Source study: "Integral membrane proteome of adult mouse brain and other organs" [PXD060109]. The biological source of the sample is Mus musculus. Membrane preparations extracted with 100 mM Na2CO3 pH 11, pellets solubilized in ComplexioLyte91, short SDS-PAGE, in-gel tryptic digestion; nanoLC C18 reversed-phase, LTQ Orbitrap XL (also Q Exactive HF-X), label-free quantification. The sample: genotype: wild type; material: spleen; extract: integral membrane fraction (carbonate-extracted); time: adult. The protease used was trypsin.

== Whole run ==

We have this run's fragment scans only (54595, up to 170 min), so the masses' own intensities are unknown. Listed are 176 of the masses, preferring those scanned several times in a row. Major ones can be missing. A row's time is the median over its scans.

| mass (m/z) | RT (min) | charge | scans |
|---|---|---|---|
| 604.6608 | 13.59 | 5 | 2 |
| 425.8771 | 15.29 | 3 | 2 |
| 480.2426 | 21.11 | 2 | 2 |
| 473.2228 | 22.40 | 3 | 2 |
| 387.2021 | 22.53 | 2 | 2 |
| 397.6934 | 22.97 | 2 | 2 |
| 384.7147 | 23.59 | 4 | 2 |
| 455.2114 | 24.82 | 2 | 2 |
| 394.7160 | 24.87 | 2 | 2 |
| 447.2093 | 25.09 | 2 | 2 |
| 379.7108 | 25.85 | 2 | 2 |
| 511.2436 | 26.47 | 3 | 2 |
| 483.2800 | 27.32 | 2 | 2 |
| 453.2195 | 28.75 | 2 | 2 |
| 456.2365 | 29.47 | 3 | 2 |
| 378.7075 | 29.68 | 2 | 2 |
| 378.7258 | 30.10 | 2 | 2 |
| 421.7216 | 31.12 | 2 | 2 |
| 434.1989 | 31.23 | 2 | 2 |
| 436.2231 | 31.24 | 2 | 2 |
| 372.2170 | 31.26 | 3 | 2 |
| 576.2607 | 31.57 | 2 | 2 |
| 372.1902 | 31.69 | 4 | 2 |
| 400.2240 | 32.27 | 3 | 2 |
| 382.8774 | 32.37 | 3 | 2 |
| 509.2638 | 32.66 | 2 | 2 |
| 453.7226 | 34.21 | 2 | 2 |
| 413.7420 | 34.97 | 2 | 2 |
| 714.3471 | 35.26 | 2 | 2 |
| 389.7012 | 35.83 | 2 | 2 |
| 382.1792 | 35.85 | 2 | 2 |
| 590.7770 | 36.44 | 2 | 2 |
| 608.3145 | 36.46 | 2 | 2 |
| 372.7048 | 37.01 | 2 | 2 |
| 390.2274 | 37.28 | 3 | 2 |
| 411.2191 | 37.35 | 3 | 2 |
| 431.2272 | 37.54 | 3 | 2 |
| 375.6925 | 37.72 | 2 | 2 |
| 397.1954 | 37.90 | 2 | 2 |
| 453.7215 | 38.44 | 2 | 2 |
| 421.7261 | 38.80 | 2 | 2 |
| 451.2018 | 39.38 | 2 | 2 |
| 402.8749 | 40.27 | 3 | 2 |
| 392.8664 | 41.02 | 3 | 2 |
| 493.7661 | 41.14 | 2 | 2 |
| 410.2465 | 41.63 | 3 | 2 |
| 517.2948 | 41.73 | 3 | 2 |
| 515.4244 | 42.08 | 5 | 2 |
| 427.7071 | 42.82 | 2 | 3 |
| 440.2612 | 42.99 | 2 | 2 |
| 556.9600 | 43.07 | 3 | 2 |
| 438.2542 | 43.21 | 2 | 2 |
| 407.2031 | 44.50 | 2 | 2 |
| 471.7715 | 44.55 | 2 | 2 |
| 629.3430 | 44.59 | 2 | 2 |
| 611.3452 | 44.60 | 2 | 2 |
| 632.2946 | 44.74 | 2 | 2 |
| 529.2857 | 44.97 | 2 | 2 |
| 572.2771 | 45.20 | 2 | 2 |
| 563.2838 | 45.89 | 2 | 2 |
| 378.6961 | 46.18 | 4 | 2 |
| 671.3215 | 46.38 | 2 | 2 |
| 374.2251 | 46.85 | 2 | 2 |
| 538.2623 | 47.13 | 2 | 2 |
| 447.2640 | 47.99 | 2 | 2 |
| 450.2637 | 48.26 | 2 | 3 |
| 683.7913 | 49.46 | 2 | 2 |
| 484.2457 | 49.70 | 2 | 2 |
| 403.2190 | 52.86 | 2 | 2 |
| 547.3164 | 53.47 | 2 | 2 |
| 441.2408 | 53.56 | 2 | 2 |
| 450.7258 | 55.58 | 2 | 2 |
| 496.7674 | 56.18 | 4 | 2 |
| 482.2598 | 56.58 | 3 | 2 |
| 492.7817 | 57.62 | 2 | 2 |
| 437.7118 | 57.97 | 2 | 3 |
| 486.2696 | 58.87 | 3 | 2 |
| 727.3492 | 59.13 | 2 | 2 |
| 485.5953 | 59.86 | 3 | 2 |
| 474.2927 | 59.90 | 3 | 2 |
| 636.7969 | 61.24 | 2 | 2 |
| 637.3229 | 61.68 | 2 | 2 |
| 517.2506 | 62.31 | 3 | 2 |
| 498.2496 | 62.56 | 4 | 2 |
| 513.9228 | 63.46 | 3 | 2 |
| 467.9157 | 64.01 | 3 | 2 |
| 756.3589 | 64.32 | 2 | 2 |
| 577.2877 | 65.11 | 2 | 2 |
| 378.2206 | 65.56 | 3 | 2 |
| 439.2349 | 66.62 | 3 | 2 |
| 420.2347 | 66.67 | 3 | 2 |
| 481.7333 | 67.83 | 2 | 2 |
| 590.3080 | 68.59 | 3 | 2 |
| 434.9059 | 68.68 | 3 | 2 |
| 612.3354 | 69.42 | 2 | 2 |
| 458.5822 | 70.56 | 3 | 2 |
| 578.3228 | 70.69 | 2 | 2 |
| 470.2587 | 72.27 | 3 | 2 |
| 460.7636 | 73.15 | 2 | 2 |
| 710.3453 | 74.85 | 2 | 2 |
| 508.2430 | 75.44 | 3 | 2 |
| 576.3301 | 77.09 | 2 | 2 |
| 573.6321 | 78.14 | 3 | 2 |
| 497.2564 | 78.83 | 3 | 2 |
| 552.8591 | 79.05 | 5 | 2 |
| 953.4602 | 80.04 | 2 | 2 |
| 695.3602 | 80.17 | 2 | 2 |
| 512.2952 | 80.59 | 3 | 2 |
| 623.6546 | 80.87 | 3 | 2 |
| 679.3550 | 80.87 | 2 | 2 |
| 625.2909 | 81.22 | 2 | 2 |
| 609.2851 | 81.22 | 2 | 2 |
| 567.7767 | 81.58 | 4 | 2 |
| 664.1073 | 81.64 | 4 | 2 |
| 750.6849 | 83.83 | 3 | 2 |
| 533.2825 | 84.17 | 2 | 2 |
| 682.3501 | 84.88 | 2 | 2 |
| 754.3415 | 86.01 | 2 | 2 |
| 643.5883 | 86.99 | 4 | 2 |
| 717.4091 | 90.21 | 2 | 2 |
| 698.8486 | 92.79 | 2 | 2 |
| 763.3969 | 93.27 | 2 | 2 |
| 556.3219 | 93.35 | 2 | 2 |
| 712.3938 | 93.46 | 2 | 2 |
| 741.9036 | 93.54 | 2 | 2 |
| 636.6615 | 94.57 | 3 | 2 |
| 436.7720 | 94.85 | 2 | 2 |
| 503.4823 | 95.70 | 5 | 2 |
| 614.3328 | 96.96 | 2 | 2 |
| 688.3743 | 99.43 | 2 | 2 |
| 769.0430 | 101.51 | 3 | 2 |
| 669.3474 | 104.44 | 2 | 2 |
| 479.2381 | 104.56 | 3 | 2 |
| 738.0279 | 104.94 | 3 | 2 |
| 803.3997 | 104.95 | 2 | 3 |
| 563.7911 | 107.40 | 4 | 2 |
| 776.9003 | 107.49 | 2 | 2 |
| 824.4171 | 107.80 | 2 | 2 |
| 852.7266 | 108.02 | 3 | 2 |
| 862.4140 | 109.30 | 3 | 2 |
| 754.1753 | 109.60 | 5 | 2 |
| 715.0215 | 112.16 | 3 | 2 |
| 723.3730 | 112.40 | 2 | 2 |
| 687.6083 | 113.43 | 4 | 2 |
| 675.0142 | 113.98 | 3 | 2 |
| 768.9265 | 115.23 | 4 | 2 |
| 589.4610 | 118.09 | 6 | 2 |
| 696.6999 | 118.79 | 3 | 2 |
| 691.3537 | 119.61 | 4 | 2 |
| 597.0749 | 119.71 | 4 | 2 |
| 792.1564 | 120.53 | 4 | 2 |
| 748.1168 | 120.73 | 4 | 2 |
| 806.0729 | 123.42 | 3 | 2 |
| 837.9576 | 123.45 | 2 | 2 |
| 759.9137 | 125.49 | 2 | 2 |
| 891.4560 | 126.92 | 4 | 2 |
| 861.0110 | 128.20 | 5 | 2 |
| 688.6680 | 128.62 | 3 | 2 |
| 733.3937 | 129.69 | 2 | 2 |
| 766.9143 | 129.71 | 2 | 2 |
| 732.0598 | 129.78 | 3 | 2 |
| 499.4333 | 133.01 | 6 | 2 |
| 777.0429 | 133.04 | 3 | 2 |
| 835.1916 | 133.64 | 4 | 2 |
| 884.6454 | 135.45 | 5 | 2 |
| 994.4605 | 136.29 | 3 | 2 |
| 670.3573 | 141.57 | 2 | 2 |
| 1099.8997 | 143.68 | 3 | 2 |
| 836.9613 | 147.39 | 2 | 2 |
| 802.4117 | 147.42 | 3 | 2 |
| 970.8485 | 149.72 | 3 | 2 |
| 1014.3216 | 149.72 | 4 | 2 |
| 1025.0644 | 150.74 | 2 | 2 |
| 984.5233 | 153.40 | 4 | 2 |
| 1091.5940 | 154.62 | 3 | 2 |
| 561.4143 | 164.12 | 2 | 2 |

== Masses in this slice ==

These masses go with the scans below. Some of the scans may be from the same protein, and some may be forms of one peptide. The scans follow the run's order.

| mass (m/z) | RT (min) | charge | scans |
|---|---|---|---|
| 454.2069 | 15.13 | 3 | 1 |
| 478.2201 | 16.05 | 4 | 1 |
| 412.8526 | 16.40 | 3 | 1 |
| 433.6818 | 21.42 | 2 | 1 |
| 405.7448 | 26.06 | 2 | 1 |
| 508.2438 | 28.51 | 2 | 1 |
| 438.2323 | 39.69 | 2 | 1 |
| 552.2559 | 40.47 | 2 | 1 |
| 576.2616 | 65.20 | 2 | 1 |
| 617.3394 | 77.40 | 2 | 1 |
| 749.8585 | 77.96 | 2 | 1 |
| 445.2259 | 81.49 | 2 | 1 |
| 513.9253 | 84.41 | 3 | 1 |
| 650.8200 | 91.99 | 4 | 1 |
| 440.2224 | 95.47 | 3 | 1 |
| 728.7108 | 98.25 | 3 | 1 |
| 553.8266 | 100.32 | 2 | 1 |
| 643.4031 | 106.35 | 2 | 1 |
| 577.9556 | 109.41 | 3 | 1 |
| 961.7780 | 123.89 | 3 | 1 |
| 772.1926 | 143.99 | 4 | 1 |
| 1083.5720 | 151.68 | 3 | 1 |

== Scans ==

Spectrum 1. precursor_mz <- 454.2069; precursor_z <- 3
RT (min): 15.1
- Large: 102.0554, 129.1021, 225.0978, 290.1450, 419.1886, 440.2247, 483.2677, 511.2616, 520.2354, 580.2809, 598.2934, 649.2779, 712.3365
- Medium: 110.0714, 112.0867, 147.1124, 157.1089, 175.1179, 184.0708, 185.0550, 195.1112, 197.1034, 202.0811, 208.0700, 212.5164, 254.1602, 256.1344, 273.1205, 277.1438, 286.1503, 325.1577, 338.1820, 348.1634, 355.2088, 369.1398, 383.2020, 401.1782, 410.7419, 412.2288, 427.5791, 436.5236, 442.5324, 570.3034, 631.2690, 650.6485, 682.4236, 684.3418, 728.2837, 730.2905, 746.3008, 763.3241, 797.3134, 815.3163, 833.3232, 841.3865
Fragment matches:
290.1450,y2
419.1886,y3
520.2354,y4
649.2779,y5
763.3241,y6
254.1602,b2
383.2020,b3
440.2247,b4
511.2616,b5
256.1344,b5 2+
598.2934,b6
712.3365,b7
841.3865,b8
273.1205,y2-NH3
401.1782,y3-H2O
631.2690,y5-H2O
746.3008,y6-NH3
833.3232,y7-NH3
580.2809,b6-H2O
355.2088,a3
412.2288,a4
483.2677,a5
684.3418,a7
184.0708,internal SN-H2O
202.0811,internal SN
286.1503,internal ER
102.0554,immonium E
112.0867,immonium R-NH3
Likeliest peptide: RPEGASNETERD - 99%
Source protein: Peroxisomal membrane protein PEX14 (Pex14, Q9R0A0)

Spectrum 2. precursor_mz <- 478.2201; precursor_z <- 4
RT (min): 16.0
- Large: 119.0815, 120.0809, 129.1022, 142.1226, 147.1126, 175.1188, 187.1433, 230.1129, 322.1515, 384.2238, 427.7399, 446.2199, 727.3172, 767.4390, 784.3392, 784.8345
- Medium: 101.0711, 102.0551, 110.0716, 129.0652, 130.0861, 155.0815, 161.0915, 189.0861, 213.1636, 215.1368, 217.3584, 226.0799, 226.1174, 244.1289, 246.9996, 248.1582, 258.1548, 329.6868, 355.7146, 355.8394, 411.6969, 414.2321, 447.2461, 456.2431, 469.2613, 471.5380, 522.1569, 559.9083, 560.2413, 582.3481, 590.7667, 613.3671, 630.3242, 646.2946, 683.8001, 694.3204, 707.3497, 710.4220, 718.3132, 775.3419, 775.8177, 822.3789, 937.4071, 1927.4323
Fragment matches:
147.1126,y1
248.1582,y2
707.3497,y6
822.3789,y7
411.6969,y7 2+
937.4071,y8
355.8394,y9 3+
590.7667,y10 2+
683.8001,y12 2+
727.3172,y13 2+
784.3392,y14 2+
215.1368,b2
129.1022,y1-H2O
130.0861,y1-NH3
646.2946,y11-H2O 2+
718.3132,y13-H2O 2+
775.3419,y14-H2O 2+
775.8177,y14-NH3 2+
187.1433,a2
101.0711,immonium Q
102.0551,immonium E
784.8345,y14 2+ 13C
Likeliest peptide: ITQNSGEDKDDSEDKTK - 99%
Source protein: non-specific serine/threonine protein kinase (Mast4, A0A668KMA1)

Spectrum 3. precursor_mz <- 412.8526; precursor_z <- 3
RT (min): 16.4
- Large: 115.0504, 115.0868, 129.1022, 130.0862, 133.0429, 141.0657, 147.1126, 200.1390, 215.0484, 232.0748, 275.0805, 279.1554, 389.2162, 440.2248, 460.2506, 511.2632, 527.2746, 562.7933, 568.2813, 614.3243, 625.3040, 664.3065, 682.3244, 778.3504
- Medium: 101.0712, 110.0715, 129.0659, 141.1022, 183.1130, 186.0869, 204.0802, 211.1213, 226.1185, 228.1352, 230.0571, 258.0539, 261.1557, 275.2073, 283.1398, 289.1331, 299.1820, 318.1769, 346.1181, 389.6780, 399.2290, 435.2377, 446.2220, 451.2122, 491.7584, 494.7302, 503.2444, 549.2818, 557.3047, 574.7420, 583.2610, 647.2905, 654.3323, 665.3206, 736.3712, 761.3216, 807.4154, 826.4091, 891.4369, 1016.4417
Fragment matches:
147.1126,y1
275.2073,y2
435.2377,y3
549.2818,y4
664.3065,y5
778.3504,y6
389.6780,y6 2+
891.4369,y7
446.2220,y7 2+
503.2444,y8 2+
583.2610,y9 2+
232.0748,b2
346.1181,b3
129.1022,y1-H2O
130.0862,y1-NH3
761.3216,y6-NH3
494.7302,y8-NH3 2+
574.7420,y9-NH3 2+
204.0802,a2
133.0429,immonium C(cam)
Likeliest peptide: AC[Carbamidomethyl]NLNDNC[Carbamidomethyl]KK - 99%
Source protein: GDNF family receptor alpha-2 (Gfra2, O08842)

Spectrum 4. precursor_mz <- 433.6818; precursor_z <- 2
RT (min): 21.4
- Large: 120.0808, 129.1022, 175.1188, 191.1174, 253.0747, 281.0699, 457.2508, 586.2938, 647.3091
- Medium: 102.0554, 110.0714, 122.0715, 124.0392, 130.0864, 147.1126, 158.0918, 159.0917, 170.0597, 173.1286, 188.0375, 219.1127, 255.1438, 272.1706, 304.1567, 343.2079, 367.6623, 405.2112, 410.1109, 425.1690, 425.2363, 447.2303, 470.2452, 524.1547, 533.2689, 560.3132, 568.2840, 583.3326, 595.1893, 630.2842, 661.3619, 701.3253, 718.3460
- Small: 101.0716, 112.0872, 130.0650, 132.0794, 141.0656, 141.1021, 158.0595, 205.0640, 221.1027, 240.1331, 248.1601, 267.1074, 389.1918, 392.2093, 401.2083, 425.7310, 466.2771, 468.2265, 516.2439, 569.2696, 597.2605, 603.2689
Fragment matches:
175.1188,y1
272.1706,y2
343.2079,y3
457.2508,y4
586.2938,y5
281.0699,b2
410.1109,b3
524.1547,b4
595.1893,b5
158.0918,y1-NH3
255.1438,y2-NH3
568.2840,y5-H2O
569.2696,y5-NH3
253.0747,a2
425.1690,precursor-NH3 2+
102.0554,immonium E
110.0714,immonium H
112.0872,immonium R-NH3
Likeliest peptide: C[Pyro-carbamidomethyl]HENAPR - 75%
Source protein: Phosphatidylinositol 5-phosphate 4-kinase type-2 alpha (Pip4k2a, O70172), if the peptide is right

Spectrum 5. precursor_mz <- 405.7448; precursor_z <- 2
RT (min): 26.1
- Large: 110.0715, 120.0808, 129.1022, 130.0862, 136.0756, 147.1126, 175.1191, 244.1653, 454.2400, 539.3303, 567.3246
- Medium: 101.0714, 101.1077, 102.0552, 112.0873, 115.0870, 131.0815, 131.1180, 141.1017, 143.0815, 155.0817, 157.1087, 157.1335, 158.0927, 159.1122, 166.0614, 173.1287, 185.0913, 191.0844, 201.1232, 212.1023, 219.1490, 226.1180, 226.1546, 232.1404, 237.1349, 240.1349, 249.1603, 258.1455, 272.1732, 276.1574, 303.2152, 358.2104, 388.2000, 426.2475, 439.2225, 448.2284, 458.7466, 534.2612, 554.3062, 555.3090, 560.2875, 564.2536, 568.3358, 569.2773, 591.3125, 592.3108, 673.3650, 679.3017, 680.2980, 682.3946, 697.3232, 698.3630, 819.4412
Fragment matches:
147.1126,y1
244.1653,y2
454.2400,b4
567.3246,b5
129.1022,y1-H2O
130.0862,y1-NH3
226.1546,y2-H2O
237.1349,b2-NH3
426.2475,a4
539.3303,a5
101.1077,immonium K
102.0552,immonium E
112.0873,immonium R-NH3
Likeliest peptide: RPAELPK - 95%
Source protein: GPI inositol-deacylase (Pgap1, Q3UUQ7)

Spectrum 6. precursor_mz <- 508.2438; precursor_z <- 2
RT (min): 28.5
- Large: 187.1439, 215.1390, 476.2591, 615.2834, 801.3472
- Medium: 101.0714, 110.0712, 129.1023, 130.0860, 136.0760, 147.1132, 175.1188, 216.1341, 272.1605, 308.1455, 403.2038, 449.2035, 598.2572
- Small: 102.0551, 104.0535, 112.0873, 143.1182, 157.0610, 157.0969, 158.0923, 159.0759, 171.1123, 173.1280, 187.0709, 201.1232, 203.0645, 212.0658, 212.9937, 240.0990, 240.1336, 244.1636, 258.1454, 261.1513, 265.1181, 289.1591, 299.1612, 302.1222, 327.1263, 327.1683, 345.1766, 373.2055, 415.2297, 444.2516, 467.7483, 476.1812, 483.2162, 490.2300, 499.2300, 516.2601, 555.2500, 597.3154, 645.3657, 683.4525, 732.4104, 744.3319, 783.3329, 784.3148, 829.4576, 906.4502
Fragment matches:
175.1188,y1
289.1591,y2
403.2038,y3
615.2834,y5
308.1455,y5 2+
744.3319,y6
801.3472,y7
215.1390,b2
272.1605,b3
158.0923,y1-NH3
598.2572,y5-NH3
783.3329,y7-H2O
784.3148,y7-NH3
449.2035,y8-NH3 2+
187.1439,a2
244.1636,a3
143.1182,internal LG-CO
159.0759,internal GE-CO
171.1123,internal LG
187.0709,internal GE
102.0551,immonium E
112.0873,immonium R-NH3
Likeliest peptide: TLGEPDNNR - 99%
Source protein: Hydroxycarboxylic acid receptor 2 (Hcar2, Q9EP66)

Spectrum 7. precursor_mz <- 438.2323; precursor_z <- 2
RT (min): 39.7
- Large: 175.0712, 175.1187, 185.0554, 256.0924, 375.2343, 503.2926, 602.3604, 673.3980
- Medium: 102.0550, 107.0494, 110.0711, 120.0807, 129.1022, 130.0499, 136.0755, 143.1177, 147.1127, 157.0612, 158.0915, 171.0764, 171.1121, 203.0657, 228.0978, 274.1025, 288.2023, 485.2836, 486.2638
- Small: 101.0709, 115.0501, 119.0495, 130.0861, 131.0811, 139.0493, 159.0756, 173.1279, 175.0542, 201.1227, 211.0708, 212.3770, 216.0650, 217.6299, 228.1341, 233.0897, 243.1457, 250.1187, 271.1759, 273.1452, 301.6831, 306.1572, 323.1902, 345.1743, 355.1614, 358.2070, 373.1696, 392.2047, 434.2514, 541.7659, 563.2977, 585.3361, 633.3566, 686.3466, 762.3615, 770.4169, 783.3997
Fragment matches:
175.1187,y1
288.2023,y2
375.2343,y3
503.2926,y4
602.3604,y5
301.6831,y5 2+
673.3980,y6
203.0657,b2
274.1025,b3
373.1696,b4
158.0915,y1-NH3
271.1759,y2-NH3
358.2070,y3-NH3
485.2836,y4-H2O
486.2638,y4-NH3
243.1457,y4-H2O 2+
585.3361,y5-NH3
185.0554,b2-H2O
256.0924,b3-H2O
355.1614,b4-H2O
175.0712,a2
345.1743,a4
131.0811,internal SA-CO
143.1177,internal AV-CO
159.0756,internal SA
171.1121,internal AV
173.1279,internal SL-CO
201.1227,internal SL
228.1341,internal VQ
101.0709,immonium Q
Likeliest peptide: DSAVQSLR - 99%
Source protein: GPI inositol-deacylase (Pgap1, Q3UUQ7)

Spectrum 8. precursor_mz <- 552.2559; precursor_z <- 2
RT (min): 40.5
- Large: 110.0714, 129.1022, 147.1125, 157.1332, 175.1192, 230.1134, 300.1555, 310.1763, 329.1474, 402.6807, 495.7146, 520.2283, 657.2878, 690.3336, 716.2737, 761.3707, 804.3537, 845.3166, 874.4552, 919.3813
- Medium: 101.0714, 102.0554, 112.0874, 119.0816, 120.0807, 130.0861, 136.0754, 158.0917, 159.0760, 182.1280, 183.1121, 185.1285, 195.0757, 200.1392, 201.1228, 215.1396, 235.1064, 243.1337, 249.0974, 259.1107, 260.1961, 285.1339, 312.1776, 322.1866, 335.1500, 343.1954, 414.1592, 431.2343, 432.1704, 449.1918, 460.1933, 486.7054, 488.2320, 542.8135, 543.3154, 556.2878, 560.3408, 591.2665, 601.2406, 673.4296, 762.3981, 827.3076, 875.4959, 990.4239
Fragment matches:
175.1192,y1
335.1500,y2
449.1918,y3
520.2283,y4
657.2878,y5
329.1474,y5 2+
804.3537,y6
402.6807,y6 2+
919.3813,y7
460.1933,y7 2+
990.4239,y8
495.7146,y8 2+
185.1285,b2
300.1555,b3
158.0917,y1-NH3
432.1704,y3-NH3
486.7054,y8-H2O 2+
157.1332,a2
285.1339,internal FH
110.0714,immonium H
112.0874,immonium R-NH3
120.0807,immonium F
Likeliest peptide: LADFHANC[Carbamidomethyl]R - 99%
Source protein: GDNF family receptor alpha-2 (Gfra2, O08842)

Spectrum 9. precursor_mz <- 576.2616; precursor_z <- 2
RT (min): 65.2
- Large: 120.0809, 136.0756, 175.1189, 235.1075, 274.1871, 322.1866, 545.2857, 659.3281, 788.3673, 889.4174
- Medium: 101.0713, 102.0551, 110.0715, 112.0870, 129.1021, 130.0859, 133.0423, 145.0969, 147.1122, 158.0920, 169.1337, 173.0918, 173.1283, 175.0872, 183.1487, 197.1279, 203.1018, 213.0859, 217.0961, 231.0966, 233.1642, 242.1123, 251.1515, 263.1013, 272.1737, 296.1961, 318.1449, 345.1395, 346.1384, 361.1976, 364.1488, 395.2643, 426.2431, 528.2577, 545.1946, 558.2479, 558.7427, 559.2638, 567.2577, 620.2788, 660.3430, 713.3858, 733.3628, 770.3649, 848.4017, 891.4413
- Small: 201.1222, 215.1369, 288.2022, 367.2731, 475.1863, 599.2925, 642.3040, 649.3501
Fragment matches:
175.1189,y1
288.2022,y2
545.2857,y4
659.3281,y5
788.3673,y6
889.4174,y7
263.1013,b2
364.1488,b3
158.0920,y1-NH3
528.2577,y4-NH3
642.3040,y5-NH3
770.3649,y6-H2O
346.1384,b3-H2O
475.1863,b4-H2O
235.1075,a2
567.2577,precursor-H2O 2+
203.1018,internal TE-CO
213.0859,internal TE-H2O
231.0966,internal TE
345.1395,internal TEN
102.0551,immonium E
112.0870,immonium R-NH3
120.0809,immonium F
133.0423,immonium C(cam)
Likeliest peptide: DFTENPC[Carbamidomethyl]LR - 99%
Source protein: GDNF family receptor alpha-2 (Gfra2, O08842)

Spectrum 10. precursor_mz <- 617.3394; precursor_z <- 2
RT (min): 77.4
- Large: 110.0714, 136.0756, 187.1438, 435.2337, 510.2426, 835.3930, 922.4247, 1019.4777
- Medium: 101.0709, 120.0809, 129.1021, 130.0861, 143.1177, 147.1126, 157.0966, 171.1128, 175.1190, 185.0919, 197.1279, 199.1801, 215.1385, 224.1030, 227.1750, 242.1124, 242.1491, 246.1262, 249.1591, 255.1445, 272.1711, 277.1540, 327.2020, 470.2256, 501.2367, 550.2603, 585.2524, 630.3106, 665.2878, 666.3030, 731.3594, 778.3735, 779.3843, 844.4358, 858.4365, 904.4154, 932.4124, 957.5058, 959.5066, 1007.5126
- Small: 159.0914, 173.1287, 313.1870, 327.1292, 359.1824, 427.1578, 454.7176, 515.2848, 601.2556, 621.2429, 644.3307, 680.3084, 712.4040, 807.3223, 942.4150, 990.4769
Fragment matches:
147.1126,y1
630.3106,y5
731.3594,y6
844.4358,y7
1007.5126,y8
227.1750,b2
129.1021,y1-H2O
130.0861,y1-NH3
990.4769,y8-NH3
199.1801,a2
101.0709,immonium Q
136.0756,immonium Y
Likeliest peptide: ILYLTPEQEK - 85%
Source protein: Eukaryotic peptide chain release factor subunit 1 (Etf1, Q8BWY3)
Likely interfering peptide: TLPSGLDDYPR (2+), giving y1 175.1190, b2 215.1385, y2 272.1711, y3 435.2337, y4 550.2603, y5 665.2878, y6 778.3735, y7 835.3930, y8 922.4247, y9 1019.4777

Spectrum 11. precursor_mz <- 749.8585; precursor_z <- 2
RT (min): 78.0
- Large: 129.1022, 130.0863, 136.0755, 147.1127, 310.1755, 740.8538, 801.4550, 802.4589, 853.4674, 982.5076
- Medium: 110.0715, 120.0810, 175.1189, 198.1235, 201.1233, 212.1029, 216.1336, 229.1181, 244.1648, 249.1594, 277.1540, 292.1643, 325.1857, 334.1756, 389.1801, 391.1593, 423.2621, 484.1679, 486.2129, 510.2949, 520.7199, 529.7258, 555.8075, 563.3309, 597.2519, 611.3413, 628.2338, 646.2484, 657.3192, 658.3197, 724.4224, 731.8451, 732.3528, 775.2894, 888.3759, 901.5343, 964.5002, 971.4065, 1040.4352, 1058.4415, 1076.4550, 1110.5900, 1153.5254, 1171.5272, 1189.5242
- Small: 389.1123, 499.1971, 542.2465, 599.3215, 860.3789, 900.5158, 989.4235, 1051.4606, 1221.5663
Fragment matches:
147.1127,y1
310.1755,y2
423.2621,y3
510.2949,y4
611.3413,y5
724.4224,y6
853.4674,y7
982.5076,y8
555.8075,y9 2+
599.3215,y10 2+
389.1123,b4
646.2484,b6
775.2894,b7
888.3759,b8
989.4235,b9
1076.4550,b10
129.1022,y1-H2O
130.0863,y1-NH3
292.1643,y2-H2O
964.5002,y8-H2O
499.1971,b5-H2O
628.2338,b6-H2O
971.4065,b9-H2O
486.2129,b9-H2O 2+
1058.4415,b10-H2O
529.7258,b10-H2O 2+
1171.5272,b11-H2O
860.3789,a8
740.8538,precursor-H2O 2+
198.1235,internal SK-H2O
201.1233,internal SI
216.1336,internal SK
249.1594,internal IY-CO
277.1540,internal IY
136.0755,immonium Y
Likeliest peptide: C[Pyro-carbamidomethyl]TGSKEEITSIYK - 70%
Source protein: GPI inositol-deacylase (Pgap1, Q3UUQ7), if the peptide is right

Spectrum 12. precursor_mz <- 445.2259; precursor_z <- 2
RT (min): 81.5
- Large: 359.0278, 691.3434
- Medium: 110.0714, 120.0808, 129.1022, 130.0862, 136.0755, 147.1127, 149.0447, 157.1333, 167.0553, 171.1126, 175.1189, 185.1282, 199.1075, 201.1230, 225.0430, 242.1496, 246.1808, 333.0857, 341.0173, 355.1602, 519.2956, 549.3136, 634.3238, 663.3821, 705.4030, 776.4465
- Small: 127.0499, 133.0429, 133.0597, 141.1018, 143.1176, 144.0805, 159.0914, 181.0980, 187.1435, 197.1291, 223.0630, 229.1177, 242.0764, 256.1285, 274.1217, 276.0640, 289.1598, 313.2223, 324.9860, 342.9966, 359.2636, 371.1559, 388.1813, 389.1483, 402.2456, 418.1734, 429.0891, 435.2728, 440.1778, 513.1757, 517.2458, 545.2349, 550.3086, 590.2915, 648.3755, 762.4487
Fragment matches:
147.1127,y1
171.1126,b2
129.1022,y1-H2O
130.0862,y1-NH3
143.1176,a2
120.0808,immonium F
136.0755,immonium Y
Likeliest peptide: VADFFYK - 75%
Source protein: Vacuolar protein sorting 13D (Vps13d, B1ART2), if the peptide is right

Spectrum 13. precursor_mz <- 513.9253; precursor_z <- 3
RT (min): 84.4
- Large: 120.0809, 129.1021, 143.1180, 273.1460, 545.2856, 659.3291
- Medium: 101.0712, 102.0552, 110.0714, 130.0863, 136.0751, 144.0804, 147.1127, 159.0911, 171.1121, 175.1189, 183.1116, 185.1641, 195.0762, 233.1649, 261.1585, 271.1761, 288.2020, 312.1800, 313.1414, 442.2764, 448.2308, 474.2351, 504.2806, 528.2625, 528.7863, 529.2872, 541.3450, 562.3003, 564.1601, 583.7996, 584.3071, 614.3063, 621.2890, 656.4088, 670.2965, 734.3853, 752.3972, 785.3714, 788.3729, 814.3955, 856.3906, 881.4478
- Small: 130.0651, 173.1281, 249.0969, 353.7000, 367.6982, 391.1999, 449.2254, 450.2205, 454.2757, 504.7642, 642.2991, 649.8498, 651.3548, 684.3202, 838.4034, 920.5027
Relative to scan 9, this peptide measures about 388.25 Da heavier. Shared peaks include scan 9's y1, y2, y4, y5 and y6. Moved by the same mass: scan 9's b2 to 651.3548 (b5 here), b3 to 752.3972 (b6 here).
Fragment matches:
175.1189,y1
288.2020,y2
448.2308,y3
545.2856,y4
273.1460,y4 2+
659.3291,y5
788.3729,y6
261.1585,b2
504.2806,b4
651.3548,b5
752.3972,b6
881.4478,b7
271.1761,y2-NH3
528.2625,y4-NH3
642.2991,y5-NH3
734.3853,b6-H2O
367.6982,b6-H2O 2+
233.1649,a2
391.1999,internal KDF
102.0552,immonium E
120.0809,immonium F
Likeliest peptide: FLKDFTENPC[Carbamidomethyl]LR - 99%
Source protein: GDNF family receptor alpha-2 (Gfra2, O08842)

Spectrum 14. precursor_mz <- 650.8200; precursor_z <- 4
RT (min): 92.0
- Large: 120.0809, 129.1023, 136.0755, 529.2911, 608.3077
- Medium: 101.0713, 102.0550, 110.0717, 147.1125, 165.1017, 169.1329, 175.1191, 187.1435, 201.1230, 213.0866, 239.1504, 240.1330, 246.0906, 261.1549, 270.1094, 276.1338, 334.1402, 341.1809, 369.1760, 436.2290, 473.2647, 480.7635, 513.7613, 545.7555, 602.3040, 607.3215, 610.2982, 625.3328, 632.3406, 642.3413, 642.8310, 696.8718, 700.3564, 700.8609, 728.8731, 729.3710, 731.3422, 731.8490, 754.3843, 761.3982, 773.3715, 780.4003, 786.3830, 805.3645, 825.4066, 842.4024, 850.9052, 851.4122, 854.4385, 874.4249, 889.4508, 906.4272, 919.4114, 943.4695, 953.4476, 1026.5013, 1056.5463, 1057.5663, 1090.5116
Fragment matches:
175.1191,y1
436.2290,y4
825.4066,y7
953.4476,y8
1090.5116,y9
545.7555,y9 2+
602.3040,y10 2+
700.3564,y12 2+
728.8731,y13 2+
786.3830,y14 2+
850.9052,y15 2+
610.2982,y16 3+
625.3328,b6
761.3982,y7-CH4SO
889.4508,y8-CH4SO
513.7613,y9-CH4SO 2+
642.8310,y11-H2O 2+
696.8718,y13-CH4SO 2+
842.4024,y15-NH3 2+
906.4272,y16-NH3 2+
239.1504,b2-H2O
240.1330,b2-NH3
120.0809,b2-H2O 2+
607.3215,b6-H2O
608.3077,b6-NH3
754.3843,b7-H2O
101.0713,a1
213.0866,internal PD
270.1094,internal PDG
276.1338,internal FQ
341.1809,internal KPD
369.1760,internal PDGV
102.0550,immonium E
110.0717,immonium H
700.8609,y12 2+ 13C
729.3710,y13 2+ 13C
851.4122,y15 2+ 13C
Likeliest peptide: QKPDGVFQEDGPVIHQEM[Oxidation]IGGFR - 99%
Source protein: Complement C3 (C3, P01027)

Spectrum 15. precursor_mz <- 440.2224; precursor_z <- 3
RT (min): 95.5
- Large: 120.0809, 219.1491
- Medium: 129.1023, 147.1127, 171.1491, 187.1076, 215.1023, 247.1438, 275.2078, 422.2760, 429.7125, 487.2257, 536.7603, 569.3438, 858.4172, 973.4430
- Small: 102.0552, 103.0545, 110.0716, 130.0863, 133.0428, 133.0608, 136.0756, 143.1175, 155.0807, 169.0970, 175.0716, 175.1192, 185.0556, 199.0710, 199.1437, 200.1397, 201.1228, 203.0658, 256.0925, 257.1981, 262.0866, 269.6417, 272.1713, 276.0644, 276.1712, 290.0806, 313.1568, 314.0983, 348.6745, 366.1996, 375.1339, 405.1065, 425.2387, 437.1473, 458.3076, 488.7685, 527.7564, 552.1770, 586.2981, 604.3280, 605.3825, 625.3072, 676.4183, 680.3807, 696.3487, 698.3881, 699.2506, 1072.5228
Fragment matches:
147.1127,y1
275.2078,y2
422.2760,y3
569.3438,y4
698.3881,y5
858.4172,y6
429.7125,y6 2+
973.4430,y7
487.2257,y7 2+
536.7603,y8 2+
586.2981,y9 2+
247.1438,b2
129.1023,y1-H2O
130.0863,y1-NH3
257.1981,y2-H2O
680.3807,y5-H2O
527.7564,y8-H2O 2+
219.1491,a2
171.1491,internal VV-CO
187.1076,internal VD-CO
199.1437,internal VV
215.1023,internal VD
262.0866,internal C[Carbamidomethyl]E-CO
276.0644,internal DC[Carbamidomethyl]
276.1712,internal FK
290.0806,internal C[Carbamidomethyl]E
375.1339,internal VDC[Carbamidomethyl]
405.1065,internal DC[Carbamidomethyl]E
437.1473,internal C[Carbamidomethyl]EF
552.1770,internal DC[Carbamidomethyl]EF
102.0552,immonium E
120.0809,immonium F
133.0428,immonium C(cam)
Likeliest peptide: FVVDC[Carbamidomethyl]EFFKK - 99%
Source protein: GPI inositol-deacylase (Pgap1, Q3UUQ7)

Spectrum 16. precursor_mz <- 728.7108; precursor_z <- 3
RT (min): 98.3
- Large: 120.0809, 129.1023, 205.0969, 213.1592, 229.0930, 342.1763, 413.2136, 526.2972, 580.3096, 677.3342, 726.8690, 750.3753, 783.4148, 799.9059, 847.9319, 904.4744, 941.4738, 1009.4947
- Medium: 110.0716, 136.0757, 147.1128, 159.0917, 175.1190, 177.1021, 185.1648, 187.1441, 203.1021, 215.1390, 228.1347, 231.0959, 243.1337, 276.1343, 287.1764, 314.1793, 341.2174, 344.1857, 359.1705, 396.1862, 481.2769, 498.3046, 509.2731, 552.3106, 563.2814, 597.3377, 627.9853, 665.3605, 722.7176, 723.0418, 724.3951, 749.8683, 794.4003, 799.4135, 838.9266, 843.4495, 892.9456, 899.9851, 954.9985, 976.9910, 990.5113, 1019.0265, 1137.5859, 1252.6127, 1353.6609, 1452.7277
Fragment matches:
147.1128,y1
665.3605,y6
794.4003,y7
1009.4947,y9
1137.5859,y10
1252.6127,y11
1353.6609,y12
677.3342,y12 2+
1452.7277,y13
726.8690,y13 2+
783.4148,y14 2+
847.9319,y15 2+
904.4744,y16 2+
954.9985,y17 2+
990.5113,y18 2+
1019.0265,y19 2+
205.0969,b2
276.1343,b3
129.1023,y1-H2O
838.9266,y15-H2O 2+
359.1705,b4-H2O
177.1021,a2
120.0809,immonium F
Likeliest peptide: FGATLEIVTDKSQEGSQFVK - 99%
Source protein: Eukaryotic peptide chain release factor subunit 1 (Etf1, Q8BWY3)

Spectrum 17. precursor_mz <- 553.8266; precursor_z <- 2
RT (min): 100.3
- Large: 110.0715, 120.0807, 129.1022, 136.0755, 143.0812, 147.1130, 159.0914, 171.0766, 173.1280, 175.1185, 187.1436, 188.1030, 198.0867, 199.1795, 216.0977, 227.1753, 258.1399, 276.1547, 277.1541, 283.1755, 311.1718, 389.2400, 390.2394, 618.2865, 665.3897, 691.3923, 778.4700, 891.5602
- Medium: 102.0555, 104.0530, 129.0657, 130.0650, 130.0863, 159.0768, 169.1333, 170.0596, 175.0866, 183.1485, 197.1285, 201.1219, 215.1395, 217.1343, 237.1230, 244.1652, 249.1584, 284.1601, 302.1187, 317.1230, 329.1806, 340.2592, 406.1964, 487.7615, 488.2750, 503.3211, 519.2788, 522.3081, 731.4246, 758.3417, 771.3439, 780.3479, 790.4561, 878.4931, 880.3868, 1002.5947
Fragment matches:
147.1130,y1
276.1547,y2
389.2400,y3
665.3897,y5
778.4700,y6
891.5602,y7
216.0977,b2
329.1806,b3
129.1022,y1-H2O
130.0863,y1-NH3
198.0867,b2-H2O
311.1718,b3-H2O
188.1030,a2
340.2592,internal LII
390.2394,internal IIY
406.1964,internal YLE
503.3211,internal LIIY
519.2788,internal IYLE
102.0555,immonium E
136.0755,immonium Y
Likeliest peptide: NTLIIYLEK - 99%
Source protein: Complement C3 (C3, P01027)

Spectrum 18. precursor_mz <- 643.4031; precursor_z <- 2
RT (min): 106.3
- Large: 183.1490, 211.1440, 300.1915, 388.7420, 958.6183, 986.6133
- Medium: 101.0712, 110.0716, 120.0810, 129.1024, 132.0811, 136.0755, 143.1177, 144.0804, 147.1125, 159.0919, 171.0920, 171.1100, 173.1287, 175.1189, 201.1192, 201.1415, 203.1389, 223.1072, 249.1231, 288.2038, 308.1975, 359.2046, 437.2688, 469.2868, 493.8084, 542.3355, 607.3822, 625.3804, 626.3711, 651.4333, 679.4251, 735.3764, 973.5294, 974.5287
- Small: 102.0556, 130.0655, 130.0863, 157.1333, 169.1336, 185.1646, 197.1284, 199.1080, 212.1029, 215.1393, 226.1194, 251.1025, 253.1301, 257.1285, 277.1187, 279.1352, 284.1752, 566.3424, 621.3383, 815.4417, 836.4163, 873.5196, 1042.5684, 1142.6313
Fragment matches:
203.1389,y2
300.1915,y3
607.3822,y6
469.2868,b4
566.3424,b5
679.4251,b6
388.7420,b7 2+
437.2688,b8 2+
986.6133,b9
493.8084,b9 2+
542.3355,b10 2+
157.1333,a2
651.4333,a6
958.6183,a9
308.1975,internal PLP
101.0712,immonium Q
Likeliest peptide: ALQRPLPPLPLA - 99%
Source protein: Platelet glycoprotein VI (Gp6, P0C191)

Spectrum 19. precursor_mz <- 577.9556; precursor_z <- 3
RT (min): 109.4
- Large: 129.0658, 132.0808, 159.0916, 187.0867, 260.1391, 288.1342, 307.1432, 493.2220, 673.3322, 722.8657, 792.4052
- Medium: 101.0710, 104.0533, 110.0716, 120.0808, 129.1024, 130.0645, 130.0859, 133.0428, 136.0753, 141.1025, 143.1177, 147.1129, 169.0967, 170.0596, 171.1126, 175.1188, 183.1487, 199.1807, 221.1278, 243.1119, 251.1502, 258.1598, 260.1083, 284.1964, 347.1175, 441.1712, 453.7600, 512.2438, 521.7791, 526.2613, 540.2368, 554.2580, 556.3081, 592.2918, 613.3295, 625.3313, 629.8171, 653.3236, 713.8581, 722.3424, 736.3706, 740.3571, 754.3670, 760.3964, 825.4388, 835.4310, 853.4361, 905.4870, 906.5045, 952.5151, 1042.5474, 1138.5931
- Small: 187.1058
Fragment matches:
147.1129,y1
307.1432,y2
493.2220,y3
592.2918,y4
792.4052,y6
905.4870,y7
1042.5474,y8
521.7791,y8 2+
629.8171,y10 2+
673.3322,y11 2+
722.8657,y12 2+
288.1342,b2
129.1024,y1-H2O
130.0859,y1-NH3
713.8581,y12-H2O 2+
260.1391,a2
169.0967,internal VS-H2O
187.1058,internal VS
251.1502,internal HL
347.1175,internal WC[Carbamidomethyl]
441.1712,internal STDH
110.0716,immonium H
133.0428,immonium C(cam)
159.0916,immonium W
Likeliest peptide: TWVSTDHLSIVWC[Carbamidomethyl]K - 99%
Source protein: GPI inositol-deacylase (Pgap1, Q3UUQ7)
Likely interfering peptide: GILLFGPPGTGK (2+), giving b2 171.1126, b3 284.1964, y6 556.3081, y7 613.3295, y8 760.3964

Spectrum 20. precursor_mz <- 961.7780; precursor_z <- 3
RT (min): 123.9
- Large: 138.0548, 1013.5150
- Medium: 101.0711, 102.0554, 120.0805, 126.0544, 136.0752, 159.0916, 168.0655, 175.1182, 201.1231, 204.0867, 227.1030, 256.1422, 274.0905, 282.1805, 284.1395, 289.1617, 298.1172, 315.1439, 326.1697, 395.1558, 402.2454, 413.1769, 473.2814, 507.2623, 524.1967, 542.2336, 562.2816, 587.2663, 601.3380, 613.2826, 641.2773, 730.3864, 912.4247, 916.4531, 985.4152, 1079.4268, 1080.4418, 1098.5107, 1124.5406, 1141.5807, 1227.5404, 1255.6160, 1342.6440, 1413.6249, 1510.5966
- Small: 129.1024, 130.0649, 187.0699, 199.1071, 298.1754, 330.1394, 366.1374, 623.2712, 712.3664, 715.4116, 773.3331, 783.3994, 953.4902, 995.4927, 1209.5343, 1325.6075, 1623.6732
Fragment matches:
175.1182,y1
289.1617,y2
402.2454,y3
473.2814,y4
601.3380,y5
730.3864,y6
916.4531,y7
1013.5150,y8
507.2623,y8 2+
1141.5807,y9
1255.6160,y10
1342.6440,y11
187.0699,b2
641.2773,b6
985.4152,b9
1098.5107,b10
1227.5404,b11
1413.6249,b12
712.3664,y6-H2O
995.4927,y8-H2O
1124.5406,y9-NH3
562.2816,y9-H2O 2+
1325.6075,y11-NH3
395.1558,b4-H2O
524.1967,b5-H2O
623.2712,b6-H2O
1209.5343,b11-H2O
102.0554,a1
613.2826,a6
199.1071,internal EP-CO
201.1231,internal VT
227.1030,internal EP
256.1422,internal PW-CO
284.1395,internal PW
315.1439,internal WQ
326.1697,internal PEV
330.1394,internal QSN
101.0711,immonium Q
159.0916,immonium W
Likeliest peptide: EGEPEVTDQLEWQSNQPWEQALNR - 99%
Source protein: Apolipoprotein E (Apoe, P08226)

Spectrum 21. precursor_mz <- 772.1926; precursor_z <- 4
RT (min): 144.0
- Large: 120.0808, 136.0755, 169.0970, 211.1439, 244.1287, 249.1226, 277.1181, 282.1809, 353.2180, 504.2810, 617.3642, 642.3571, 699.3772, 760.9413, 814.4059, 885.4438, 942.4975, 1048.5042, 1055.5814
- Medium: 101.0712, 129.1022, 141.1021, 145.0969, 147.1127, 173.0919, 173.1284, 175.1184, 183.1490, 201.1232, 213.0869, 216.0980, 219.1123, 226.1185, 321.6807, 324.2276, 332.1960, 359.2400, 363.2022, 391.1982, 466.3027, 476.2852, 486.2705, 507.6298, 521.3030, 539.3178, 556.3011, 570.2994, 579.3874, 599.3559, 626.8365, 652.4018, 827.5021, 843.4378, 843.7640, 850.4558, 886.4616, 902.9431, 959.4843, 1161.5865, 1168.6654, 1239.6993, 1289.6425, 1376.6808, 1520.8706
Fragment matches:
147.1127,y1
942.4975,y9
1055.5814,y10
1168.6654,y11
1239.6993,y12
1520.8706,y15
760.9413,y15 2+
507.6298,y15 3+
201.1232,b2
129.1022,y1-H2O
173.1284,a2
120.0808,immonium F
Likeliest peptide: LSPDPC[Carbamidomethyl]KPLAFLLIPAIAILGNTHTVSVK - 90%
Source protein: GPI inositol-deacylase (Pgap1, Q3UUQ7)

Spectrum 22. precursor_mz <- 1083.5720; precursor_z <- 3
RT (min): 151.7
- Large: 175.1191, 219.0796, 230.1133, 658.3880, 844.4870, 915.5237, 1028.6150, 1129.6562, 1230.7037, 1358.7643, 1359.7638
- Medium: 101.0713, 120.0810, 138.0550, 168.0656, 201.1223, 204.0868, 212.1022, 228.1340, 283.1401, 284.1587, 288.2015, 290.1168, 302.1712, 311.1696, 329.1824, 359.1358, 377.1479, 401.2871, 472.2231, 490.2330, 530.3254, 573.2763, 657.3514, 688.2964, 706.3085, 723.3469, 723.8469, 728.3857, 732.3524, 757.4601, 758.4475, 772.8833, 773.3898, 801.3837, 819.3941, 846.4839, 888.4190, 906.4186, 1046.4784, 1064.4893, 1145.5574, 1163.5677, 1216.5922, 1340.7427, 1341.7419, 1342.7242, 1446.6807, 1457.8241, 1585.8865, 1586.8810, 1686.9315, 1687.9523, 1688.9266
Fragment matches:
175.1191,y1
288.2015,y2
401.2871,y3
530.3254,y4
658.3880,y5
757.4601,y6
844.4870,y7
915.5237,y8
1028.6150,y9
1129.6562,y10
1230.7037,y11
1358.7643,y12
1457.8241,y13
1585.8865,y14
1686.9315,y15
219.0796,b2
290.1168,b3
377.1479,b4
490.2330,b5
706.3085,b7
819.3941,b8
906.4186,b9
1064.4893,b11
1163.5677,b12
1340.7427,y12-H2O
1341.7419,y12-NH3
359.1358,b4-H2O
472.2231,b5-H2O
688.2964,b7-H2O
801.3837,b8-H2O
888.4190,b9-H2O
1046.4784,b11-H2O
1145.5574,b12-H2O
1216.5922,b13-H2O
1446.6807,b15-NH3
201.1223,internal SL
212.1022,internal QT-H2O
228.1340,internal QV
230.1133,internal QT
284.1587,internal TVT-H2O
302.1712,internal TVT
311.1696,internal QTV-H2O
329.1824,internal QTV
101.0713,immonium Q
1359.7638,y12 13C
1586.8810,y14 13C
Likeliest peptide: M[Oxidation]AASLSELSGTVAQTVTQVQTTLASVQELLR - 99%
Source protein: Peroxisomal membrane protein PEX14 (Pex14, Q9R0A0)

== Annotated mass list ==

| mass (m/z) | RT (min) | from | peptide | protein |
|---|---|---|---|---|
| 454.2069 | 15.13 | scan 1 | RPEGASNETERD | Pex14 |
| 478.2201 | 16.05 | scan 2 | ITQNSGEDKDDSEDKTK | Mast4 |
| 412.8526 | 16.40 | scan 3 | AC[Carbamidomethyl]NLNDNC[Carbamidomethyl]KK | Gfra2 |
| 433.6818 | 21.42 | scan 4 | C[Pyro-carbamidomethyl]HENAPR (uncertain) | Pip4k2a, if the peptide is right |
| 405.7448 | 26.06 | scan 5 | RPAELPK | Pgap1 |
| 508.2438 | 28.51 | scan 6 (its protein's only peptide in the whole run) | TLGEPDNNR | Hcar2 (rests on one peptide) |
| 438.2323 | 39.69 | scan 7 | DSAVQSLR | Pgap1 |
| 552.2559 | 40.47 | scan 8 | LADFHANC[Carbamidomethyl]R | Gfra2 |
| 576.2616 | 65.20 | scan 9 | DFTENPC[Carbamidomethyl]LR | Gfra2 |
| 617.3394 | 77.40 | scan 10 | ILYLTPEQEK | Etf1 |
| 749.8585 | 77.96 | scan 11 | C[Pyro-carbamidomethyl]TGSKEEITSIYK (uncertain) | Pgap1, if the peptide is right |
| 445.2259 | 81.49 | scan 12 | VADFFYK (uncertain) | Vps13d, if the peptide is right |
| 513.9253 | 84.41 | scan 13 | FLKDFTENPC[Carbamidomethyl]LR | Gfra2 |
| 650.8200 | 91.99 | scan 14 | QKPDGVFQEDGPVIHQEM[Oxidation]IGGFR | C3 |
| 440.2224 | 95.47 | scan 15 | FVVDC[Carbamidomethyl]EFFKK | Pgap1 |
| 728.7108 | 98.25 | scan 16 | FGATLEIVTDKSQEGSQFVK | Etf1 |
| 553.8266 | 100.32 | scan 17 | NTLIIYLEK | C3 |
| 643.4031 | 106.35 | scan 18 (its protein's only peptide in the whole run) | ALQRPLPPLPLA | Gp6 (rests on one peptide) |
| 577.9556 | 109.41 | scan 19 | TWVSTDHLSIVWC[Carbamidomethyl]K | Pgap1 |
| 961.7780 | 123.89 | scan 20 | EGEPEVTDQLEWQSNQPWEQALNR | Apoe |
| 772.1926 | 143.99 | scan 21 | LSPDPC[Carbamidomethyl]KPLAFLLIPAIAILGNTHTVSVK | Pgap1 |
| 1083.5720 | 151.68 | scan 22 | M[Oxidation]AASLSELSGTVAQTVTQVQTTLASVQELLR | Pex14 |

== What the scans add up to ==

- Scans 1 and 22: 2 peptides of Peroxisomal membrane protein PEX14 (Pex14, Q9R0A0). These scans cover residues 148-178 and 365-376 of its 376 residues.
- Scans 3, 8, 9 and 13: 4 peptides of GDNF family receptor alpha-2 (Gfra2, O08842). These scans cover residues 167-176, 268-276 and 338-349 of its 464 residues.
- Scans 5, 7, 15, 19 and 21: 5 peptides of GPI inositol-deacylase (Pgap1, Q3UUQ7). These scans cover residues 276-289, 451-460, 717-723, 796-803 and 847-875 of its 922 residues. Scan 11 may belong here too.
- Scans 10 and 16: 2 peptides of Eukaryotic peptide chain release factor subunit 1 (Etf1, Q8BWY3). These scans cover residues 343-352 and 385-404 of its 437 residues.
- Scans 14 and 17: 2 peptides of Complement C3 (C3, P01027). These scans cover residues 1112-1134 and 1442-1450 of its 1663 residues.